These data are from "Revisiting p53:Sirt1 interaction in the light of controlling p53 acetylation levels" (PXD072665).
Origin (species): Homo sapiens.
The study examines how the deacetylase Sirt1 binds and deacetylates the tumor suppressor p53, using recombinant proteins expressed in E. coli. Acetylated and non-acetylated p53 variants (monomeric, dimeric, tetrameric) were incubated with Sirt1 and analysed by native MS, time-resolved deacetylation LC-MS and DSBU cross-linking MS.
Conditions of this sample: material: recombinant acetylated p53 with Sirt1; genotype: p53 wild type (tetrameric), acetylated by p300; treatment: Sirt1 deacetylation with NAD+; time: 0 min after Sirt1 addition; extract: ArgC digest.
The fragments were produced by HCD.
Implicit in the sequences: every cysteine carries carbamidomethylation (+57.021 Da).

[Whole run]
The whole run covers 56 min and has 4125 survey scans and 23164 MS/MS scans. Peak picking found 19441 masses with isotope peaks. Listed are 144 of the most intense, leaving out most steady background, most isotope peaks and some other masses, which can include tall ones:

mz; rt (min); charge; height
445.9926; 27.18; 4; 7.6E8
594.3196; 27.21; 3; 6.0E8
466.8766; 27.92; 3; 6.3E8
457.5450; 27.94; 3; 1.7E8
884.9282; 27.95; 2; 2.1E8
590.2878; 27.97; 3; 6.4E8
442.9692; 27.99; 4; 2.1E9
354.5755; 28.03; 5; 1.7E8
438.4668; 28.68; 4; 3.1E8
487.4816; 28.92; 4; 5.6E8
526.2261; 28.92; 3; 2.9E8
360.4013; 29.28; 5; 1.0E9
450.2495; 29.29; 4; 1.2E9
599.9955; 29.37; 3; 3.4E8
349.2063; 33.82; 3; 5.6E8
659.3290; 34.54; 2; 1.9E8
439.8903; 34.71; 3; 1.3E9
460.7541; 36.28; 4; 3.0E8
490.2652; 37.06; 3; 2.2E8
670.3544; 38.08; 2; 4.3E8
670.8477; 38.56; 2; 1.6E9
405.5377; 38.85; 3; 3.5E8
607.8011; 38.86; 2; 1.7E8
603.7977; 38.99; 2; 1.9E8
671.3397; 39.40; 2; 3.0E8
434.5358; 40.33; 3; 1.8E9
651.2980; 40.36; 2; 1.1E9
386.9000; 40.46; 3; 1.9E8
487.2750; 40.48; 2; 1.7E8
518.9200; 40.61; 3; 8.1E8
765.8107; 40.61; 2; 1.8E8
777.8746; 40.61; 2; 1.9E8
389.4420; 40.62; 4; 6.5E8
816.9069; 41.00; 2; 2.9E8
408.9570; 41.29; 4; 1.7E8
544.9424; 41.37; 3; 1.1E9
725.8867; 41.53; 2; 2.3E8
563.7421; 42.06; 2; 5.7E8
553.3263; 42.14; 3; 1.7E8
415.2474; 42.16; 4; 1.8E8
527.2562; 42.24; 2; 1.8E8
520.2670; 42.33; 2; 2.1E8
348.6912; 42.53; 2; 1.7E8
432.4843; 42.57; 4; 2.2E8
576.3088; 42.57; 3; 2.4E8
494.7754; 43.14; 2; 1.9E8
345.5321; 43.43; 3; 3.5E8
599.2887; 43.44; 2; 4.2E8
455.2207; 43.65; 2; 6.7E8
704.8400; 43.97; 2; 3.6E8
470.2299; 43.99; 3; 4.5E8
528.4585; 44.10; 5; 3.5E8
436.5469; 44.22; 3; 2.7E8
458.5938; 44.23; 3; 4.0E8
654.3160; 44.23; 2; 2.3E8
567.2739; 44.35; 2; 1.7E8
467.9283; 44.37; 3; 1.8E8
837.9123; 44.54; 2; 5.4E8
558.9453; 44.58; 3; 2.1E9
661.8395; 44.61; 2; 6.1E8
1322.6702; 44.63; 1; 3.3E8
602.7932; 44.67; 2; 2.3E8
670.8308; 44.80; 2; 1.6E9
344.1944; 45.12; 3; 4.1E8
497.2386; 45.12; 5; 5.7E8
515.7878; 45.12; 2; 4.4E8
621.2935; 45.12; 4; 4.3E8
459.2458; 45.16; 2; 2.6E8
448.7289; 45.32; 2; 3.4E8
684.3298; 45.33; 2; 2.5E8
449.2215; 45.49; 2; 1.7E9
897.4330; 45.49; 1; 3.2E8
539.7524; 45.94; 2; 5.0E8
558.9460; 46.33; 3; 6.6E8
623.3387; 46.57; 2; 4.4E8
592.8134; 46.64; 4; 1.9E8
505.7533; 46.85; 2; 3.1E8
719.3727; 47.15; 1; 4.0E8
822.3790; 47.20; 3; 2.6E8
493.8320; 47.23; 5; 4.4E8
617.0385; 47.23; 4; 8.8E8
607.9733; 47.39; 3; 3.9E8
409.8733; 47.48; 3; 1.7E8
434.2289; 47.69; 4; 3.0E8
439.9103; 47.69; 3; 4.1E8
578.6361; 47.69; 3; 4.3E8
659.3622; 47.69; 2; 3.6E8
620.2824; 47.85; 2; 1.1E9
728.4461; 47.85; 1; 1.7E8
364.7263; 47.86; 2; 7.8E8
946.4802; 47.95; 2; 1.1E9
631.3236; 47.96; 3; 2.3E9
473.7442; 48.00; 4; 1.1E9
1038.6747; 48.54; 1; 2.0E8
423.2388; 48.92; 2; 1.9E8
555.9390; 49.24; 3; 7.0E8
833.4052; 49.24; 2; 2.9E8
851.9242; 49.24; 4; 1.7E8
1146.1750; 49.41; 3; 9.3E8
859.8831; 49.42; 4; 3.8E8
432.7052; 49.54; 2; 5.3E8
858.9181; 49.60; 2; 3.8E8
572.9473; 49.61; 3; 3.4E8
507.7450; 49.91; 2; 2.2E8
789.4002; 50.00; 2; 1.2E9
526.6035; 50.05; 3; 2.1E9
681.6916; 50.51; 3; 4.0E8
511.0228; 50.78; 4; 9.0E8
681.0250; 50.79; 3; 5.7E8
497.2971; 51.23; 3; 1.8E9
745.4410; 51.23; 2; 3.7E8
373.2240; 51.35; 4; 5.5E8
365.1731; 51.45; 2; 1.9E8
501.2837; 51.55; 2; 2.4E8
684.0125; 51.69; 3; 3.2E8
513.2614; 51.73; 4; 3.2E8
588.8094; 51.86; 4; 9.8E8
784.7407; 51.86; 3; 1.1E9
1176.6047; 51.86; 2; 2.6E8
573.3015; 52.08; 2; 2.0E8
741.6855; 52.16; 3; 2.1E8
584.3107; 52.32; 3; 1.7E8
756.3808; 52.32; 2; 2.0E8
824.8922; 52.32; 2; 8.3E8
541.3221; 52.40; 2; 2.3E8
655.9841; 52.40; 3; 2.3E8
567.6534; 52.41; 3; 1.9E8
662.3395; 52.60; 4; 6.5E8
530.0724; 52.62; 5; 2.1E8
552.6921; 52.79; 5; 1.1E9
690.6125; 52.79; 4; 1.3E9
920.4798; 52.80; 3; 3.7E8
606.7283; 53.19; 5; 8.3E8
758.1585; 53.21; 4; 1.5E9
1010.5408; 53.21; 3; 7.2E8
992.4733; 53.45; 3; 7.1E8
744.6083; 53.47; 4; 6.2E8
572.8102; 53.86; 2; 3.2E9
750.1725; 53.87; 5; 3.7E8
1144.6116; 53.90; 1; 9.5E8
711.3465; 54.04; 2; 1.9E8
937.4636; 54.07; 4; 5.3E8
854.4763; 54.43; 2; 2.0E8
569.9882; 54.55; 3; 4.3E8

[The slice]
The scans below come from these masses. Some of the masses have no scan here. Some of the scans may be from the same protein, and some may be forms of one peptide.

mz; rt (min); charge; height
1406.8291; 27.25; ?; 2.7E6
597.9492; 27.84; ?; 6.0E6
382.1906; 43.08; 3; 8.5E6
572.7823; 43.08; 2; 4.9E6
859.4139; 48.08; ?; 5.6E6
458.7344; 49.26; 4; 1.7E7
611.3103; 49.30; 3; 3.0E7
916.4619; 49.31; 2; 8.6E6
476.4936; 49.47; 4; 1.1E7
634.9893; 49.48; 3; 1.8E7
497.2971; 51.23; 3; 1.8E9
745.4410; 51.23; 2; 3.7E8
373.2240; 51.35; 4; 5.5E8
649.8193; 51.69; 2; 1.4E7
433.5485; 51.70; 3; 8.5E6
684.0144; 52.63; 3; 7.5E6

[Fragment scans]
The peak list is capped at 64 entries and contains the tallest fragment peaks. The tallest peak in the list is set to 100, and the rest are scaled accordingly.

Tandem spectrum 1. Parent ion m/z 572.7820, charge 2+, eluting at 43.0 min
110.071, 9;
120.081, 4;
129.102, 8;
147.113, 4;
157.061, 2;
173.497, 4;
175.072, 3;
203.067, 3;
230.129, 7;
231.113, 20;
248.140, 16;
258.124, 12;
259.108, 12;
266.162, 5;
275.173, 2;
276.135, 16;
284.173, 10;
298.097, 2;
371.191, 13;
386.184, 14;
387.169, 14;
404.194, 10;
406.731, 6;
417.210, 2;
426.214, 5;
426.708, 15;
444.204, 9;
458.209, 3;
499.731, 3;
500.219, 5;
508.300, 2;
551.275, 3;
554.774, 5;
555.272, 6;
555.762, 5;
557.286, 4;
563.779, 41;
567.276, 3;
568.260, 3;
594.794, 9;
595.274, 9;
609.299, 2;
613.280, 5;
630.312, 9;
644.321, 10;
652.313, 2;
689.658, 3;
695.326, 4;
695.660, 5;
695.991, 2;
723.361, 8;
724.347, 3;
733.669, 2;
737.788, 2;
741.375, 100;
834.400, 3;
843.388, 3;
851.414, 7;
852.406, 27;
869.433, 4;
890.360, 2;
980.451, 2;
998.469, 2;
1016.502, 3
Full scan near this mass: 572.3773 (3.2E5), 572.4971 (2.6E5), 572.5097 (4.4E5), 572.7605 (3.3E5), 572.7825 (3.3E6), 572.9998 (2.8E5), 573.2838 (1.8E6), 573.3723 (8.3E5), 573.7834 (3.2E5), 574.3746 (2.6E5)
Fragment ions:
y1 +K 147.113
y2 +H 284.173
y3 +C 444.204
y4 +L 557.286
y5 +S 644.321
y6 +P 741.375
y6^2 371.191
y7 +Q 869.433
y8 +F 1016.502
b2 +QF 276.135
b3 +Q 404.194
b8^2 499.731
y1-H2O 129.102
y2-H2O 266.162
y6-H2O 723.361
y6-NH3 724.347
y7-NH3 852.406
y7-H2O^2 426.214
y7-NH3^2 426.708
b2-H2O 258.124
b2-NH3 259.108
b3-H2O 386.184
b3-NH3 387.169
b7-H2O 843.388
b8-H2O 980.451
a2 248.140
p-H2O^2 563.779
int. CH 298.097
int. PSLC 458.209
imm(H) 110.071
imm(F) 120.081
Potential peptides: {"QFQPSLCHK": "99%"}

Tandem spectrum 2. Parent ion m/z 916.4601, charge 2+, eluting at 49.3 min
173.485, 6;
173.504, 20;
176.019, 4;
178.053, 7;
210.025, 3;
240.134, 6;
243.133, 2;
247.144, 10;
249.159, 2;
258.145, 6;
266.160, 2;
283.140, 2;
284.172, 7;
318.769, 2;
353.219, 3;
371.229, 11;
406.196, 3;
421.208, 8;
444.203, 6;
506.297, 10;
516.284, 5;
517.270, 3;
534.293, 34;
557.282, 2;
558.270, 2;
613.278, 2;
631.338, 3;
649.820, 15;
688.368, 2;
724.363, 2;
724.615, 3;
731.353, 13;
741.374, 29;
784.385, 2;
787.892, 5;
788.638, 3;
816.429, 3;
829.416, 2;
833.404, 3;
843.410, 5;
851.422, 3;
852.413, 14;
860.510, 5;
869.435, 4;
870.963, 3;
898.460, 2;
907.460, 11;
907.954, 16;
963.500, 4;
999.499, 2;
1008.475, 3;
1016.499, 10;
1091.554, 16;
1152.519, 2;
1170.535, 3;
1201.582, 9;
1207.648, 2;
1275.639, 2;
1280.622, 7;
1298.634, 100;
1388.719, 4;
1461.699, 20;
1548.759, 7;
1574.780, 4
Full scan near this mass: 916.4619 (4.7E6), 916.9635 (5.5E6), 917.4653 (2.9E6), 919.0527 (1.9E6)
Relative to scan 1, the neutral mass is about 687.36 Da heavier. Shared peaks include that scan's y2, y3, y4, y6, y7 and y8. Shifted by that mass, divided by the ion's charge: scan 1's b2 to 963.500 (b8 here), b3 to 1091.554 (b9 here), b8^2 to 843.410 (b14^2 here).
Fragment ions:
y2 +HK 284.172
y3 +C 444.203
y4 +L 557.282
y6 +PS 741.374
y7 +Q 869.435
y8 +F 1016.499
y10 +GQ 1201.582
y11 +P 1298.634
y11^2 649.820
y12 +Y 1461.699
y12^2 731.353
y13 +I 1574.780
y13^2 787.892
y14^2 +E 852.413
b2 +KE 258.145
b3 +I 371.229
b4 +Y 534.293
b6 +PG 688.368
b7 +Q 816.429
b8 +F 963.500
b9 +Q 1091.554
b11 +PS 1275.639
b12 +L 1388.719
b13 +C 1548.759
b14^2 +H 843.410
y2-H2O 266.160
y7-H2O 851.422
y11-H2O 1280.622
b2-H2O 240.134
b3-H2O 353.219
b4-H2O 516.284
b4-NH3 517.270
a4 506.297
p-H2O^2 907.460
p-NH3^2 907.954
int. EI 243.133
int. PGQ 283.140
int. EIY 406.196
int. PGQFQ 558.270
Potential peptides: {"KEIYPGQFQPSLCHK": "99%"}

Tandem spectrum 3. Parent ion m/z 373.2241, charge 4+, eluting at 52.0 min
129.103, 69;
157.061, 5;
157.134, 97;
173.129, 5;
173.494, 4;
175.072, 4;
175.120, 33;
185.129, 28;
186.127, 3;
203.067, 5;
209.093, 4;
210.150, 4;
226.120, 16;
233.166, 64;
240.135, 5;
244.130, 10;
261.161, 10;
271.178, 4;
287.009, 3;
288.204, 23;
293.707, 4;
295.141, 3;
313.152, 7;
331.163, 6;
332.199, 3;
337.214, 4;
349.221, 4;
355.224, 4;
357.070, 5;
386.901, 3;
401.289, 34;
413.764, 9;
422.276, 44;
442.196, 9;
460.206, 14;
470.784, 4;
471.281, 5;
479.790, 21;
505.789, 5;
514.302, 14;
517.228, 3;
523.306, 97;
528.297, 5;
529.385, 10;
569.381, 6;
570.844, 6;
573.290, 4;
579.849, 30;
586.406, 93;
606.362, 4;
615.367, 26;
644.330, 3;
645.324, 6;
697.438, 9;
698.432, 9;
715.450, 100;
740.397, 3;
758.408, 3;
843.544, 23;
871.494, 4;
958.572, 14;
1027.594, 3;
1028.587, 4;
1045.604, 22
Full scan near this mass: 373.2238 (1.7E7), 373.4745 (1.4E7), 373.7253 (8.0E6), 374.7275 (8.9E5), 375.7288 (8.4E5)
Fragment ions:
y1 +R 175.120
y2 +L 288.204
y3 +L 401.289
y4 +K 529.385
y5 +G 586.406
y5^2 293.707
y6 +E 715.450
y7 +K 843.544
y7^2 422.276
y8 +D 958.572
y8^2 479.790
y9 +S 1045.604
y9^2 523.306
y10^2 +L 579.849
y10^3 386.901
y11^2 +A 615.367
b2 +FI 261.161
b3 +A 332.199
y2-NH3 271.178
y5-NH3 569.381
y6-H2O 697.438
y6-H2O^2 349.221
y7-NH3^2 413.764
y8-H2O^2 470.784
y8-NH3^2 471.281
y9-H2O 1027.594
y9-NH3 1028.587
y10-H2O^2 570.844
y11-H2O^2 606.362
b5-H2O 514.302
b7-NH3 758.408
a2 233.166
int. IA-CO 157.134
int. SD-CO 175.072
int. IA 185.129
int. SD 203.067
int. DK 244.130
int. SDK-H2O 313.152
int. SDK 331.163
int. SDKE 460.206
Potential peptides: {"FIALSDKEGKLLR": "99%"}

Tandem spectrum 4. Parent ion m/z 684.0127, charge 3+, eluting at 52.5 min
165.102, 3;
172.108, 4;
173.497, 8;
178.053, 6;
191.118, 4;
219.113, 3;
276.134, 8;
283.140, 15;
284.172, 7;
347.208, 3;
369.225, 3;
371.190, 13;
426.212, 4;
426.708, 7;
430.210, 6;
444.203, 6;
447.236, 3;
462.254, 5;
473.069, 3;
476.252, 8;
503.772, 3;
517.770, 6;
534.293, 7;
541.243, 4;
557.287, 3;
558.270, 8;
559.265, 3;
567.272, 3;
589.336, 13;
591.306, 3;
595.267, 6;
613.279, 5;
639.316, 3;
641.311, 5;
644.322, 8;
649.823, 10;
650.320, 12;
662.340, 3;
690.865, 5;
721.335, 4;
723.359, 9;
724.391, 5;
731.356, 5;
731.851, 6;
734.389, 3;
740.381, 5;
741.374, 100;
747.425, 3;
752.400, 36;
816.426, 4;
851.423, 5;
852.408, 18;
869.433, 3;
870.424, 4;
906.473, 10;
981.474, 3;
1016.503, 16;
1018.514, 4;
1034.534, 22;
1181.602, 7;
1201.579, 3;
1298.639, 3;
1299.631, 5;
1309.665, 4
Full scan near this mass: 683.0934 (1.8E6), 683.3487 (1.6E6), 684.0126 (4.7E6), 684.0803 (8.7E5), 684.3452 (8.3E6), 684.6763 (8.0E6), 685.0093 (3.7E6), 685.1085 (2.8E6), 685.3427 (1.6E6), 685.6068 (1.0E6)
Against scan 2, the neutral mass is about 218.11 Da heavier. Recurring here: that scan's y6, y7, y8, y10, y11, y11^2, y12^2 and y14^2. Shifted by that mass: scan 2's b2 to 476.252 (b4 here), b3 to 589.336 (b5 here), b4 to 752.400 (b6 here), b6 to 906.473 (b8 here), b7 to 1034.534 (b9 here).
Fragment ions:
y2 +HK 284.172
y3 +C 444.203
y4 +L 557.287
y5 +S 644.322
y6 +P 741.374
y6^2 371.190
y7 +Q 869.433
y8 +F 1016.503
y10 +GQ 1201.579
y11 +P 1298.639
y11^2 649.823
y12^2 +Y 731.356
y14^2 +EI 852.408
b2 +FA 219.113
b3 +K 347.208
b4 +E 476.252
b5 +I 589.336
b6 +Y 752.400
b8 +PG 906.473
b9 +Q 1034.534
b9^2 517.770
b10 +F 1181.602
b10^2 591.306
b11 +Q 1309.665
y6-H2O 723.359
y7-H2O 851.423
y7-H2O^2 426.212
y7-NH3^2 426.708
y11-NH3^2 641.311
b3-H2O^2 165.102
b6-H2O 734.389
a2 191.118
int. QF 276.134
int. PGQ 283.140
int. PGQF 430.210
int. KEIY 534.293
int. PGQFQ 558.270
int. PSLCH 595.267
y11^2 iso1 650.320
y11 iso1 1299.631
Potential peptides: {"FAKEIYPGQFQPSLCHK": "99%"}

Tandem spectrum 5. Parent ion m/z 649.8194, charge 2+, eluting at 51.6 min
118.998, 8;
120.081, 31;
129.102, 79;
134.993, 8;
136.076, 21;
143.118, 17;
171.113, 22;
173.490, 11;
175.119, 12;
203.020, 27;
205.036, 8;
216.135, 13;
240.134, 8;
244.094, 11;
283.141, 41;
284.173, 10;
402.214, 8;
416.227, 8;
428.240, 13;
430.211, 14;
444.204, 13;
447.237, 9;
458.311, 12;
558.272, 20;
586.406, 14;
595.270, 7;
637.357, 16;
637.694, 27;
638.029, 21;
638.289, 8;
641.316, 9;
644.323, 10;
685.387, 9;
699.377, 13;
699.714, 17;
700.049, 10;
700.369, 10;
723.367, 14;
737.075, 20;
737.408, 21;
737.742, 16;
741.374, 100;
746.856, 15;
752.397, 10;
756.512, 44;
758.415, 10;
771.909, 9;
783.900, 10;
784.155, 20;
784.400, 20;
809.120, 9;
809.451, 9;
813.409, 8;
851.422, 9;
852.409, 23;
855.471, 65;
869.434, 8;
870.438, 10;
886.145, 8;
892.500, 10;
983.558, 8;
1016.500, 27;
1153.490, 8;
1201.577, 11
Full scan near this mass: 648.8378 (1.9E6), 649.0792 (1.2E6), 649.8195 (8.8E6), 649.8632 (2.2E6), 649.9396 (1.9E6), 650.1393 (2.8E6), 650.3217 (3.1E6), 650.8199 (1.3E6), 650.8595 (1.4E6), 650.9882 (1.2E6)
Against scan 1, the neutral mass is about 154.07 Da heavier. Recurring here: scan 1's y2, y3, y5, y6, y7 and y8. Shifted by that mass: that scan's b2 to 430.211 (b4 here), b3 to 558.272 (b5 here).
Fragment ions:
y2 +HK 284.173
y3 +C 444.204
y5 +SL 644.323
y6 +P 741.374
y7 +Q 869.434
y8 +F 1016.500
y10 +GQ 1201.577
b3 +PGQ 283.141
b4 +F 430.211
b5 +Q 558.272
y1-H2O 129.102
y6-H2O 723.367
y7-H2O 851.422
y7-NH3 852.409
a4 402.214
int. PSLCH 595.270
imm(F) 120.081
Potential peptides: {"PGQFQPSLCHK": "99%"}

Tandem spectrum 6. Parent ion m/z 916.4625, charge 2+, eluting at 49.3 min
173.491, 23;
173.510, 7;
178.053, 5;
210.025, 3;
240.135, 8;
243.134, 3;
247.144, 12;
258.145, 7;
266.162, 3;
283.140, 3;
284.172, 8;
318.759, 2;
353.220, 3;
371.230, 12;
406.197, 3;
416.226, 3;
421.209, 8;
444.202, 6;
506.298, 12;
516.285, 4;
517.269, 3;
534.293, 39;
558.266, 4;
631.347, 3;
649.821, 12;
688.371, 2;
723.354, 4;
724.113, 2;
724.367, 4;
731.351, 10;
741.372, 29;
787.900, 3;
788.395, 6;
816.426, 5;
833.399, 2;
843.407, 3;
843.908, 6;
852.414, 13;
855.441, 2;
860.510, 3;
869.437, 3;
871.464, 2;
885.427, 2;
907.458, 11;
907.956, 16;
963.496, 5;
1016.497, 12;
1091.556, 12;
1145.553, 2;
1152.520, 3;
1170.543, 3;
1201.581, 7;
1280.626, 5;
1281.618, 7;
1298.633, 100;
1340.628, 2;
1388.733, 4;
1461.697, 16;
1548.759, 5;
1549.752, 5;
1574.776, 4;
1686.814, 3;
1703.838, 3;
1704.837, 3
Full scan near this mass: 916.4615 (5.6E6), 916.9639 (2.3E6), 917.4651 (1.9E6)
The same precursor as scan 2 and at about the same time. The peaks in common include that scan's y10, y11, y11^2, y12, y12^2, y13, y13^2 and y14^2.
Fragment ions:
y2 +HK 284.172
y3 +C 444.202
y6 +PSL 741.372
y7 +Q 869.437
y8 +F 1016.497
y10 +GQ 1201.581
y11 +P 1298.633
y11^2 649.821
y12 +Y 1461.697
y12^2 731.351
y13 +I 1574.776
y13^2 787.900
y14 +E 1703.838
y14^2 852.414
b2 +KE 258.145
b3 +I 371.230
b4 +Y 534.293
b5 +P 631.347
b6 +G 688.371
b7 +Q 816.426
b8 +F 963.496
b9 +Q 1091.556
b12 +PSL 1388.733
b13 +C 1548.759
b14^2 +H 843.407
y2-H2O 266.162
y6-H2O 723.354
y11-H2O 1280.626
y11-NH3 1281.618
y14-NH3 1686.814
y14-NH3^2 843.908
b2-H2O 240.135
b3-H2O 353.220
b4-H2O 516.285
b4-NH3 517.269
a4 506.298
p-H2O^2 907.458
p-NH3^2 907.956
int. EI 243.134
int. PGQ 283.140
int. EIY 406.197
int. PGQFQ 558.266
y13^2 iso1 788.395
b13 iso1 1549.752
y14 iso1 1704.837
Potential peptides: {"KEIYPGQFQPSLCHK": "99%"}

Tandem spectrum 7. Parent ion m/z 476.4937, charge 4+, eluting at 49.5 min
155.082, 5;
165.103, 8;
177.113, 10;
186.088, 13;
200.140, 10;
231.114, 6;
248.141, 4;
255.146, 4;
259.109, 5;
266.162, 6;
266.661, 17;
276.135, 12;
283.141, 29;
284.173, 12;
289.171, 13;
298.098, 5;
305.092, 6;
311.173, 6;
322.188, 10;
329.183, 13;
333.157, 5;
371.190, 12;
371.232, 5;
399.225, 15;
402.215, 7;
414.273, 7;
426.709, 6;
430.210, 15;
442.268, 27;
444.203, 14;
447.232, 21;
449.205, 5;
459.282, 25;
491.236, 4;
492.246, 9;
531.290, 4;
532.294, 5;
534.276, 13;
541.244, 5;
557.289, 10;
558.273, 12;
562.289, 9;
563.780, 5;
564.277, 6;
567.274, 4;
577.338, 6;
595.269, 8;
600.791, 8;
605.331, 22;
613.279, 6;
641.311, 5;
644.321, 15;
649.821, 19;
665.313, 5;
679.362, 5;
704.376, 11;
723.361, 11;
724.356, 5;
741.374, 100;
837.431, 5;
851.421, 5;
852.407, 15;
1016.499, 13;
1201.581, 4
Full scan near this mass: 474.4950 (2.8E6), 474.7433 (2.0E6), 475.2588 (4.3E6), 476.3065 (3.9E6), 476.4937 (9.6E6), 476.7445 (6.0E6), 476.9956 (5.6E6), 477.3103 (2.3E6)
Against scan 6, the neutral mass is about 71.04 Da heavier. Recurring here: scan 6's y2, y3, y6, y8, y10 and y11^2. Moved by the same mass: that scan's b2 to 329.183 (b3 here), b3 to 442.268 (b4 here), b4 to 605.331 (b5 here).
Fragment ions:
y2 +HK 284.173
y3 +C 444.203
y4 +L 557.289
y5 +S 644.321
y6 +P 741.374
y6^2 371.190
y8 +FQ 1016.499
y10 +GQ 1201.581
y11^2 +P 649.821
b2 +AK 200.140
b3 +E 329.183
b4 +I 442.268
b5 +Y 605.331
y2-H2O 266.162
y6-H2O 723.361
y7-H2O 851.421
y7-NH3^2 426.709
y9-H2O^2 563.780
y11-NH3^2 641.311
b3-H2O 311.173
a4 414.273
a5 577.338
int. PG 155.082
int. GQ 186.088
int. QF-CO 248.141
int. QF 276.135
int. PGQ 283.141
int. CH 298.098
int. GQF 333.157
int. KEI 371.232
int. PGQF 430.210
int. PGQFQ 558.273
int. PSLCH 595.269
y9-H2O^2 iso1 564.277
Potential peptides: {"AKEIYPGQFQPSLCHK": "99%"}

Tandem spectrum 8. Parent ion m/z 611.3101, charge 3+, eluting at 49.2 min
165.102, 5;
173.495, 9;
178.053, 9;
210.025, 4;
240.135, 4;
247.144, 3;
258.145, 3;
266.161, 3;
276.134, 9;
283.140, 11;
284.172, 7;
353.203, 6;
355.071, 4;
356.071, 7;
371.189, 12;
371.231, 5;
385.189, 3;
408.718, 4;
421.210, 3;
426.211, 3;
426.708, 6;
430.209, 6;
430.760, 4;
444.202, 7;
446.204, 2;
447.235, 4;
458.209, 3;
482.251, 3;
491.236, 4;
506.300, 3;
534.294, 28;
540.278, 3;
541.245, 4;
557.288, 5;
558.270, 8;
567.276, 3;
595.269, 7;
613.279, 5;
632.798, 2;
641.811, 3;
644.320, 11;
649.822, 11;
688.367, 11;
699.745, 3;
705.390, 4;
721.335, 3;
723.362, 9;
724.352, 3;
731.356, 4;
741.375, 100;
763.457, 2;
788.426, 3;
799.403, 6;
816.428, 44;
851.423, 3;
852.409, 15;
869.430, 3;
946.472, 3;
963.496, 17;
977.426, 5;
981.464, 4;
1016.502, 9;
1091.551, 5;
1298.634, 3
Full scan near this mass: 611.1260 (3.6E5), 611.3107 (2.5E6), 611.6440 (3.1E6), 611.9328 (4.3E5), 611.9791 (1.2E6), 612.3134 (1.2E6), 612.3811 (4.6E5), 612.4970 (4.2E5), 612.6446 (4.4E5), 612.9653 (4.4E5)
The same neutral mass as scan 6, in a different charge state and at about the same time. Shared peaks include that scan's y3, y6, y7, y8, y11, y11^2, y12^2 and y14^2.
Fragment ions:
y2 +HK 284.172
y3 +C 444.202
y4 +L 557.288
y5 +S 644.320
y6 +P 741.375
y6^2 371.189
y7 +Q 869.430
y8 +F 1016.502
y11 +PGQ 1298.634
y11^2 649.822
y12^2 +Y 731.356
y14^2 +EI 852.409
b2 +KE 258.145
b3 +I 371.231
b4 +Y 534.294
b6 +PG 688.367
b7 +Q 816.428
b7^2 408.718
b8 +F 963.496
b8^2 482.251
b9 +Q 1091.551
y2-H2O 266.161
y6-H2O 723.362
y6-NH3 724.352
y7-H2O 851.423
y7-H2O^2 426.211
y7-NH3^2 426.708
b2-H2O 240.135
b7-NH3 799.403
b8-NH3 946.472
a4 506.300
int. QF 276.134
int. PGQ 283.140
int. PGQF 430.209
int. YPGQ 446.204
int. PSLC 458.209
int. PGQFQ 558.270
int. PSLCH 595.269
Potential peptides: {"KEIYPGQFQPSLCHK": "99%"}

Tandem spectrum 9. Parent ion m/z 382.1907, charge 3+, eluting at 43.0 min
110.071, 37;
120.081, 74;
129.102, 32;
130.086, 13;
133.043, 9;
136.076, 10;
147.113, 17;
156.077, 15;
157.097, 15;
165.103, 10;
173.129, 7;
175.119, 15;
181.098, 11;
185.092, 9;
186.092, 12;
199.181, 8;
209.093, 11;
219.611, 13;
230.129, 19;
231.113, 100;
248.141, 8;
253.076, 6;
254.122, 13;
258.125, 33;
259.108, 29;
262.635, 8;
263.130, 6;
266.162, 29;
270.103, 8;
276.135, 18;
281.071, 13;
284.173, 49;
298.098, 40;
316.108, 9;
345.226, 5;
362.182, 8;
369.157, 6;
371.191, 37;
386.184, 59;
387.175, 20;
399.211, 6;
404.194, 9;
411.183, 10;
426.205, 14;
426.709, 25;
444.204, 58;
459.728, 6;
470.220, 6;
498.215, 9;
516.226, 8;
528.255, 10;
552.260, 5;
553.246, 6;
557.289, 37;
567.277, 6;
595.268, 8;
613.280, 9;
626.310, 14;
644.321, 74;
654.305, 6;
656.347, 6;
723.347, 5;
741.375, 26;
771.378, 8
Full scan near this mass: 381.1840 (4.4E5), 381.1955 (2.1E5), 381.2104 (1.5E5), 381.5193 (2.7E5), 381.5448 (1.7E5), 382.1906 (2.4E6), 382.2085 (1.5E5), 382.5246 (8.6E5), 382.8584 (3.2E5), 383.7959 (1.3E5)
The same neutral mass as scan 1, at another charge and at about the same time. The peaks in common include that scan's b3, y1, y2, y3, y4, y5, y6 and y6^2.
Fragment ions:
y1 +K 147.113
y2 +H 284.173
y3 +C 444.204
y4 +L 557.289
y5 +S 644.321
y6 +P 741.375
y6^2 371.191
b2 +QF 276.135
b3 +Q 404.194
y1-H2O 129.102
y1-NH3 130.086
y2-H2O 266.162
y5-H2O 626.310
y6-H2O^2 362.182
y7-NH3^2 426.709
b2-H2O 258.125
b2-NH3 259.108
b3-H2O 386.184
a2 248.141
int. PS-CO 157.097
int. PS 185.092
int. CH-CO 270.103
int. CH 298.098
int. LCH 411.183
int. SLCH 498.215
int. PSLCH 595.268
imm(H) 110.071
imm(F) 120.081
imm(C(cam)) 133.043
Potential peptides: {"QFQPSLCHK": "99%"}

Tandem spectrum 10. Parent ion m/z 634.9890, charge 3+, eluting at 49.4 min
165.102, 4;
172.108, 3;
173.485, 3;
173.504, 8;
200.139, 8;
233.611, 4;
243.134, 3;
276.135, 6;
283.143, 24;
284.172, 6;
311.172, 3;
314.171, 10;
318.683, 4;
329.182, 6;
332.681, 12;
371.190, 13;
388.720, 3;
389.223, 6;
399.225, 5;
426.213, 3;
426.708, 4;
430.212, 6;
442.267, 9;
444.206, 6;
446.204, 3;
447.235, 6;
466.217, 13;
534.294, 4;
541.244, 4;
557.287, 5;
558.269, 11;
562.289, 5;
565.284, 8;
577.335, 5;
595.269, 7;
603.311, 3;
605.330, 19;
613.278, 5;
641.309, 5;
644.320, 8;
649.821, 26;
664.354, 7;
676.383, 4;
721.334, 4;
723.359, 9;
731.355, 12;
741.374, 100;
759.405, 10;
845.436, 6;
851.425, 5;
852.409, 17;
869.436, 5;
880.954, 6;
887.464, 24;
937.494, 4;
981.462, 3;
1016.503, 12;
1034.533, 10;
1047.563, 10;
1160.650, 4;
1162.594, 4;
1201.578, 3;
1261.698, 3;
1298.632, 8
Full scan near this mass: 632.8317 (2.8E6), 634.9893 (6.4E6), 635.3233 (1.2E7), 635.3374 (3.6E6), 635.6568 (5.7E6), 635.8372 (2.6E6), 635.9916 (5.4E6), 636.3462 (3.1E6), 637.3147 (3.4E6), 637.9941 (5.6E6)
The same neutral mass as scan 7, in a different charge state and at about the same time. Shared peaks include scan 7's y3, y4, y5, y6, y6^2, y8, y10 and y11^2.
Fragment ions:
y2 +HK 284.172
y3 +C 444.206
y4 +L 557.287
y5 +S 644.320
y6 +P 741.374
y6^2 371.190
y7 +Q 869.436
y8 +F 1016.503
y10 +GQ 1201.578
y11 +P 1298.632
y11^2 649.821
y12^2 +Y 731.355
y14^2 +EI 852.409
b2 +AK 200.139
b3 +E 329.182
b4 +I 442.267
b5 +Y 605.330
b7 +PG 759.405
b8 +Q 887.464
b9 +F 1034.533
b10 +Q 1162.594
y6-H2O 723.359
y7-H2O 851.425
y7-H2O^2 426.213
y7-NH3^2 426.708
y11-NH3^2 641.309
b3-H2O 311.172
a5 577.335
int. EI 243.134
int. QF 276.135
int. PGQ 283.143
int. PGQF 430.212
int. YPGQ 446.204
int. KEIY 534.294
int. PGQFQ 558.269
int. PSLCH 595.269
Potential peptides: {"AKEIYPGQFQPSLCHK": "99%"}

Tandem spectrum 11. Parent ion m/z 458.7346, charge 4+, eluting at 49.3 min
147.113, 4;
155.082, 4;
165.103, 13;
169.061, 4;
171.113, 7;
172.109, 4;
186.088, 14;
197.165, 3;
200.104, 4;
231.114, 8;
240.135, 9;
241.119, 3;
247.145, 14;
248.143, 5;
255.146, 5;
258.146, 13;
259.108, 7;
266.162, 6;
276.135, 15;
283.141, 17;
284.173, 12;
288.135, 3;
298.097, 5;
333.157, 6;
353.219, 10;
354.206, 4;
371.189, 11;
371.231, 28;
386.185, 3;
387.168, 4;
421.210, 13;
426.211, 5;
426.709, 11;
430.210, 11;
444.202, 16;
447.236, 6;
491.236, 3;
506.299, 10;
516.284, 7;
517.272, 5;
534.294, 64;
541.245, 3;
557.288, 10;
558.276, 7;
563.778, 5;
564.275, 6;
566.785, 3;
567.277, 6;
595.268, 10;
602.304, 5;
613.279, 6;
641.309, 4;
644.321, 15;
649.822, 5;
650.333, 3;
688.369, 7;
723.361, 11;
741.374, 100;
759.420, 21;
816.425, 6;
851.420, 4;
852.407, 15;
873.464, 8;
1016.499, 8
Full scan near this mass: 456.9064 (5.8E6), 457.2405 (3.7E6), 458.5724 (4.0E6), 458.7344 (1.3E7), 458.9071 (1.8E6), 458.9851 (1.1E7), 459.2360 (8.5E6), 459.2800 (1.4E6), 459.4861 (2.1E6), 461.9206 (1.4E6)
Same neutral mass as scan 8, at another charge and at about the same time. The peaks in common include that scan's y2, y3, y4, y5, y6, y6^2, y8 and y11^2.
Fragment ions:
y1 +K 147.113
y2 +H 284.173
y3 +C 444.202
y4 +L 557.288
y5 +S 644.321
y6 +P 741.374
y6^2 371.189
y8 +FQ 1016.499
y11^2 +PGQ 649.822
b2 +KE 258.146
b3 +I 371.231
b4 +Y 534.294
b6 +PG 688.369
b7 +Q 816.425
y2-H2O 266.162
y6-H2O 723.361
y7-H2O 851.420
y7-H2O^2 426.211
y7-NH3^2 426.709
y9-H2O^2 563.778
y9-NH3^2 564.275
y11-NH3^2 641.309
b2-H2O 240.135
b2-NH3 241.119
b3-H2O 353.219
b3-NH3 354.206
b4-H2O 516.284
b4-NH3 517.272
a4 506.299
int. PG 155.082
int. GQ 186.088
int. QF 276.135
int. PGQ 283.141
int. CH 298.097
int. GQF 333.157
int. PGQF 430.210
int. PSLCH 595.268
Potential peptides: {"KEIYPGQFQPSLCHK": "99%"}

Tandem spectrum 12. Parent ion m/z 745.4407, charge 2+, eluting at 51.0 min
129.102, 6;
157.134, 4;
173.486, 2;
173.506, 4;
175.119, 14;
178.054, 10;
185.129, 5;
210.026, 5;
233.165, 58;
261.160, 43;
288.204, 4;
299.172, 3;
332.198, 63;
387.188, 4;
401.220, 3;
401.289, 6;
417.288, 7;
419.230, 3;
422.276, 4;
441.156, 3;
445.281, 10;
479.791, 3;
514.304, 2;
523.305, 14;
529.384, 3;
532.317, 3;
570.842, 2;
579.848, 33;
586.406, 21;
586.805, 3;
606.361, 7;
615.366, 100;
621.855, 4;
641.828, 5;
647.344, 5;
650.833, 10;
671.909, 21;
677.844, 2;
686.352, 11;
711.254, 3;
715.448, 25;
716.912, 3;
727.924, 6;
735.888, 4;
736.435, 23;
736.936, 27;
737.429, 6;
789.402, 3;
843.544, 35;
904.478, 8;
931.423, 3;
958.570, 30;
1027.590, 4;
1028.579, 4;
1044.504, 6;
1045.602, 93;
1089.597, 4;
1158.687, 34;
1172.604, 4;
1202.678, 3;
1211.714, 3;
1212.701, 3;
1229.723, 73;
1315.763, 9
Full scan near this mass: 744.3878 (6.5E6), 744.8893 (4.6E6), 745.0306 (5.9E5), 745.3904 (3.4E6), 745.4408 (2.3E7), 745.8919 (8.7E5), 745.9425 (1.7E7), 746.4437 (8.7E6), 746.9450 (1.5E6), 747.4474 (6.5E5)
The same neutral mass as scan 3, in a different charge state. Shared peaks include scan 3's y7, y7^2, y8, y8^2, y9, y9^2, y10^2 and y11^2.
Fragment ions:
y1 +R 175.119
y2 +L 288.204
y3 +L 401.289
y4 +K 529.384
y5 +G 586.406
y6 +E 715.448
y7 +K 843.544
y7^2 422.276
y8 +D 958.570
y8^2 479.791
y9 +S 1045.602
y9^2 523.305
y10 +L 1158.687
y10^2 579.848
y11 +A 1229.723
y11^2 615.366
y12^2 +I 671.909
b2 +FI 261.160
b3 +A 332.198
b4 +L 445.281
b5 +S 532.317
b6 +D 647.344
b8 +KE 904.478
b10 +GK 1089.597
b11 +L 1202.678
b12 +L 1315.763
y9-H2O 1027.590
y9-NH3 1028.579
y10-H2O^2 570.842
y11-H2O 1211.714
y11-NH3 1212.701
y11-H2O^2 606.361
b5-H2O 514.304
a2 233.165
a4 417.288
p-H2O^2 736.435
p-NH3^2 736.936
int. IA-CO 157.134
int. IA 185.129
int. ALSD 387.188
Potential peptides: {"FIALSDKEGKLLR": "99%"}

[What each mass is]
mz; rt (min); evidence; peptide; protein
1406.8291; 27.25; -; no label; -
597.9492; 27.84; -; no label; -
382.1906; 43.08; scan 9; QFQPSLCHK; SIRT1
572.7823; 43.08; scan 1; QFQPSLCHK; SIRT1
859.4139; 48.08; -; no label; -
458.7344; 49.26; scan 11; KEIYPGQFQPSLCHK; SIRT1
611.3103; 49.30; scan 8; KEIYPGQFQPSLCHK; SIRT1
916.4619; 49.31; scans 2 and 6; KEIYPGQFQPSLCHK; SIRT1
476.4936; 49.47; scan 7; AKEIYPGQFQPSLCHK; SIRT1
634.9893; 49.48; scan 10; AKEIYPGQFQPSLCHK; SIRT1
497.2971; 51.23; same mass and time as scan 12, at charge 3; FIALSDKEGKLLR; SIRT1
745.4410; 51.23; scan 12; FIALSDKEGKLLR; SIRT1
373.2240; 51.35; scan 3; FIALSDKEGKLLR; SIRT1
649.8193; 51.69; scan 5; PGQFQPSLCHK; SIRT1
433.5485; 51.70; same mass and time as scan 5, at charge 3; PGQFQPSLCHK; SIRT1
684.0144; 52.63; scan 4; FAKEIYPGQFQPSLCHK; SIRT1

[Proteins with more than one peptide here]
- Scans 1, 2, 3, 4, 5, 6, 7, 8, 9, 10, 11 and 12: 6 peptides of NAD-dependent protein deacetylase sirtuin-1 (SIRT1, Q96EB6). These scans cover residues 312-341 of its 747 residues.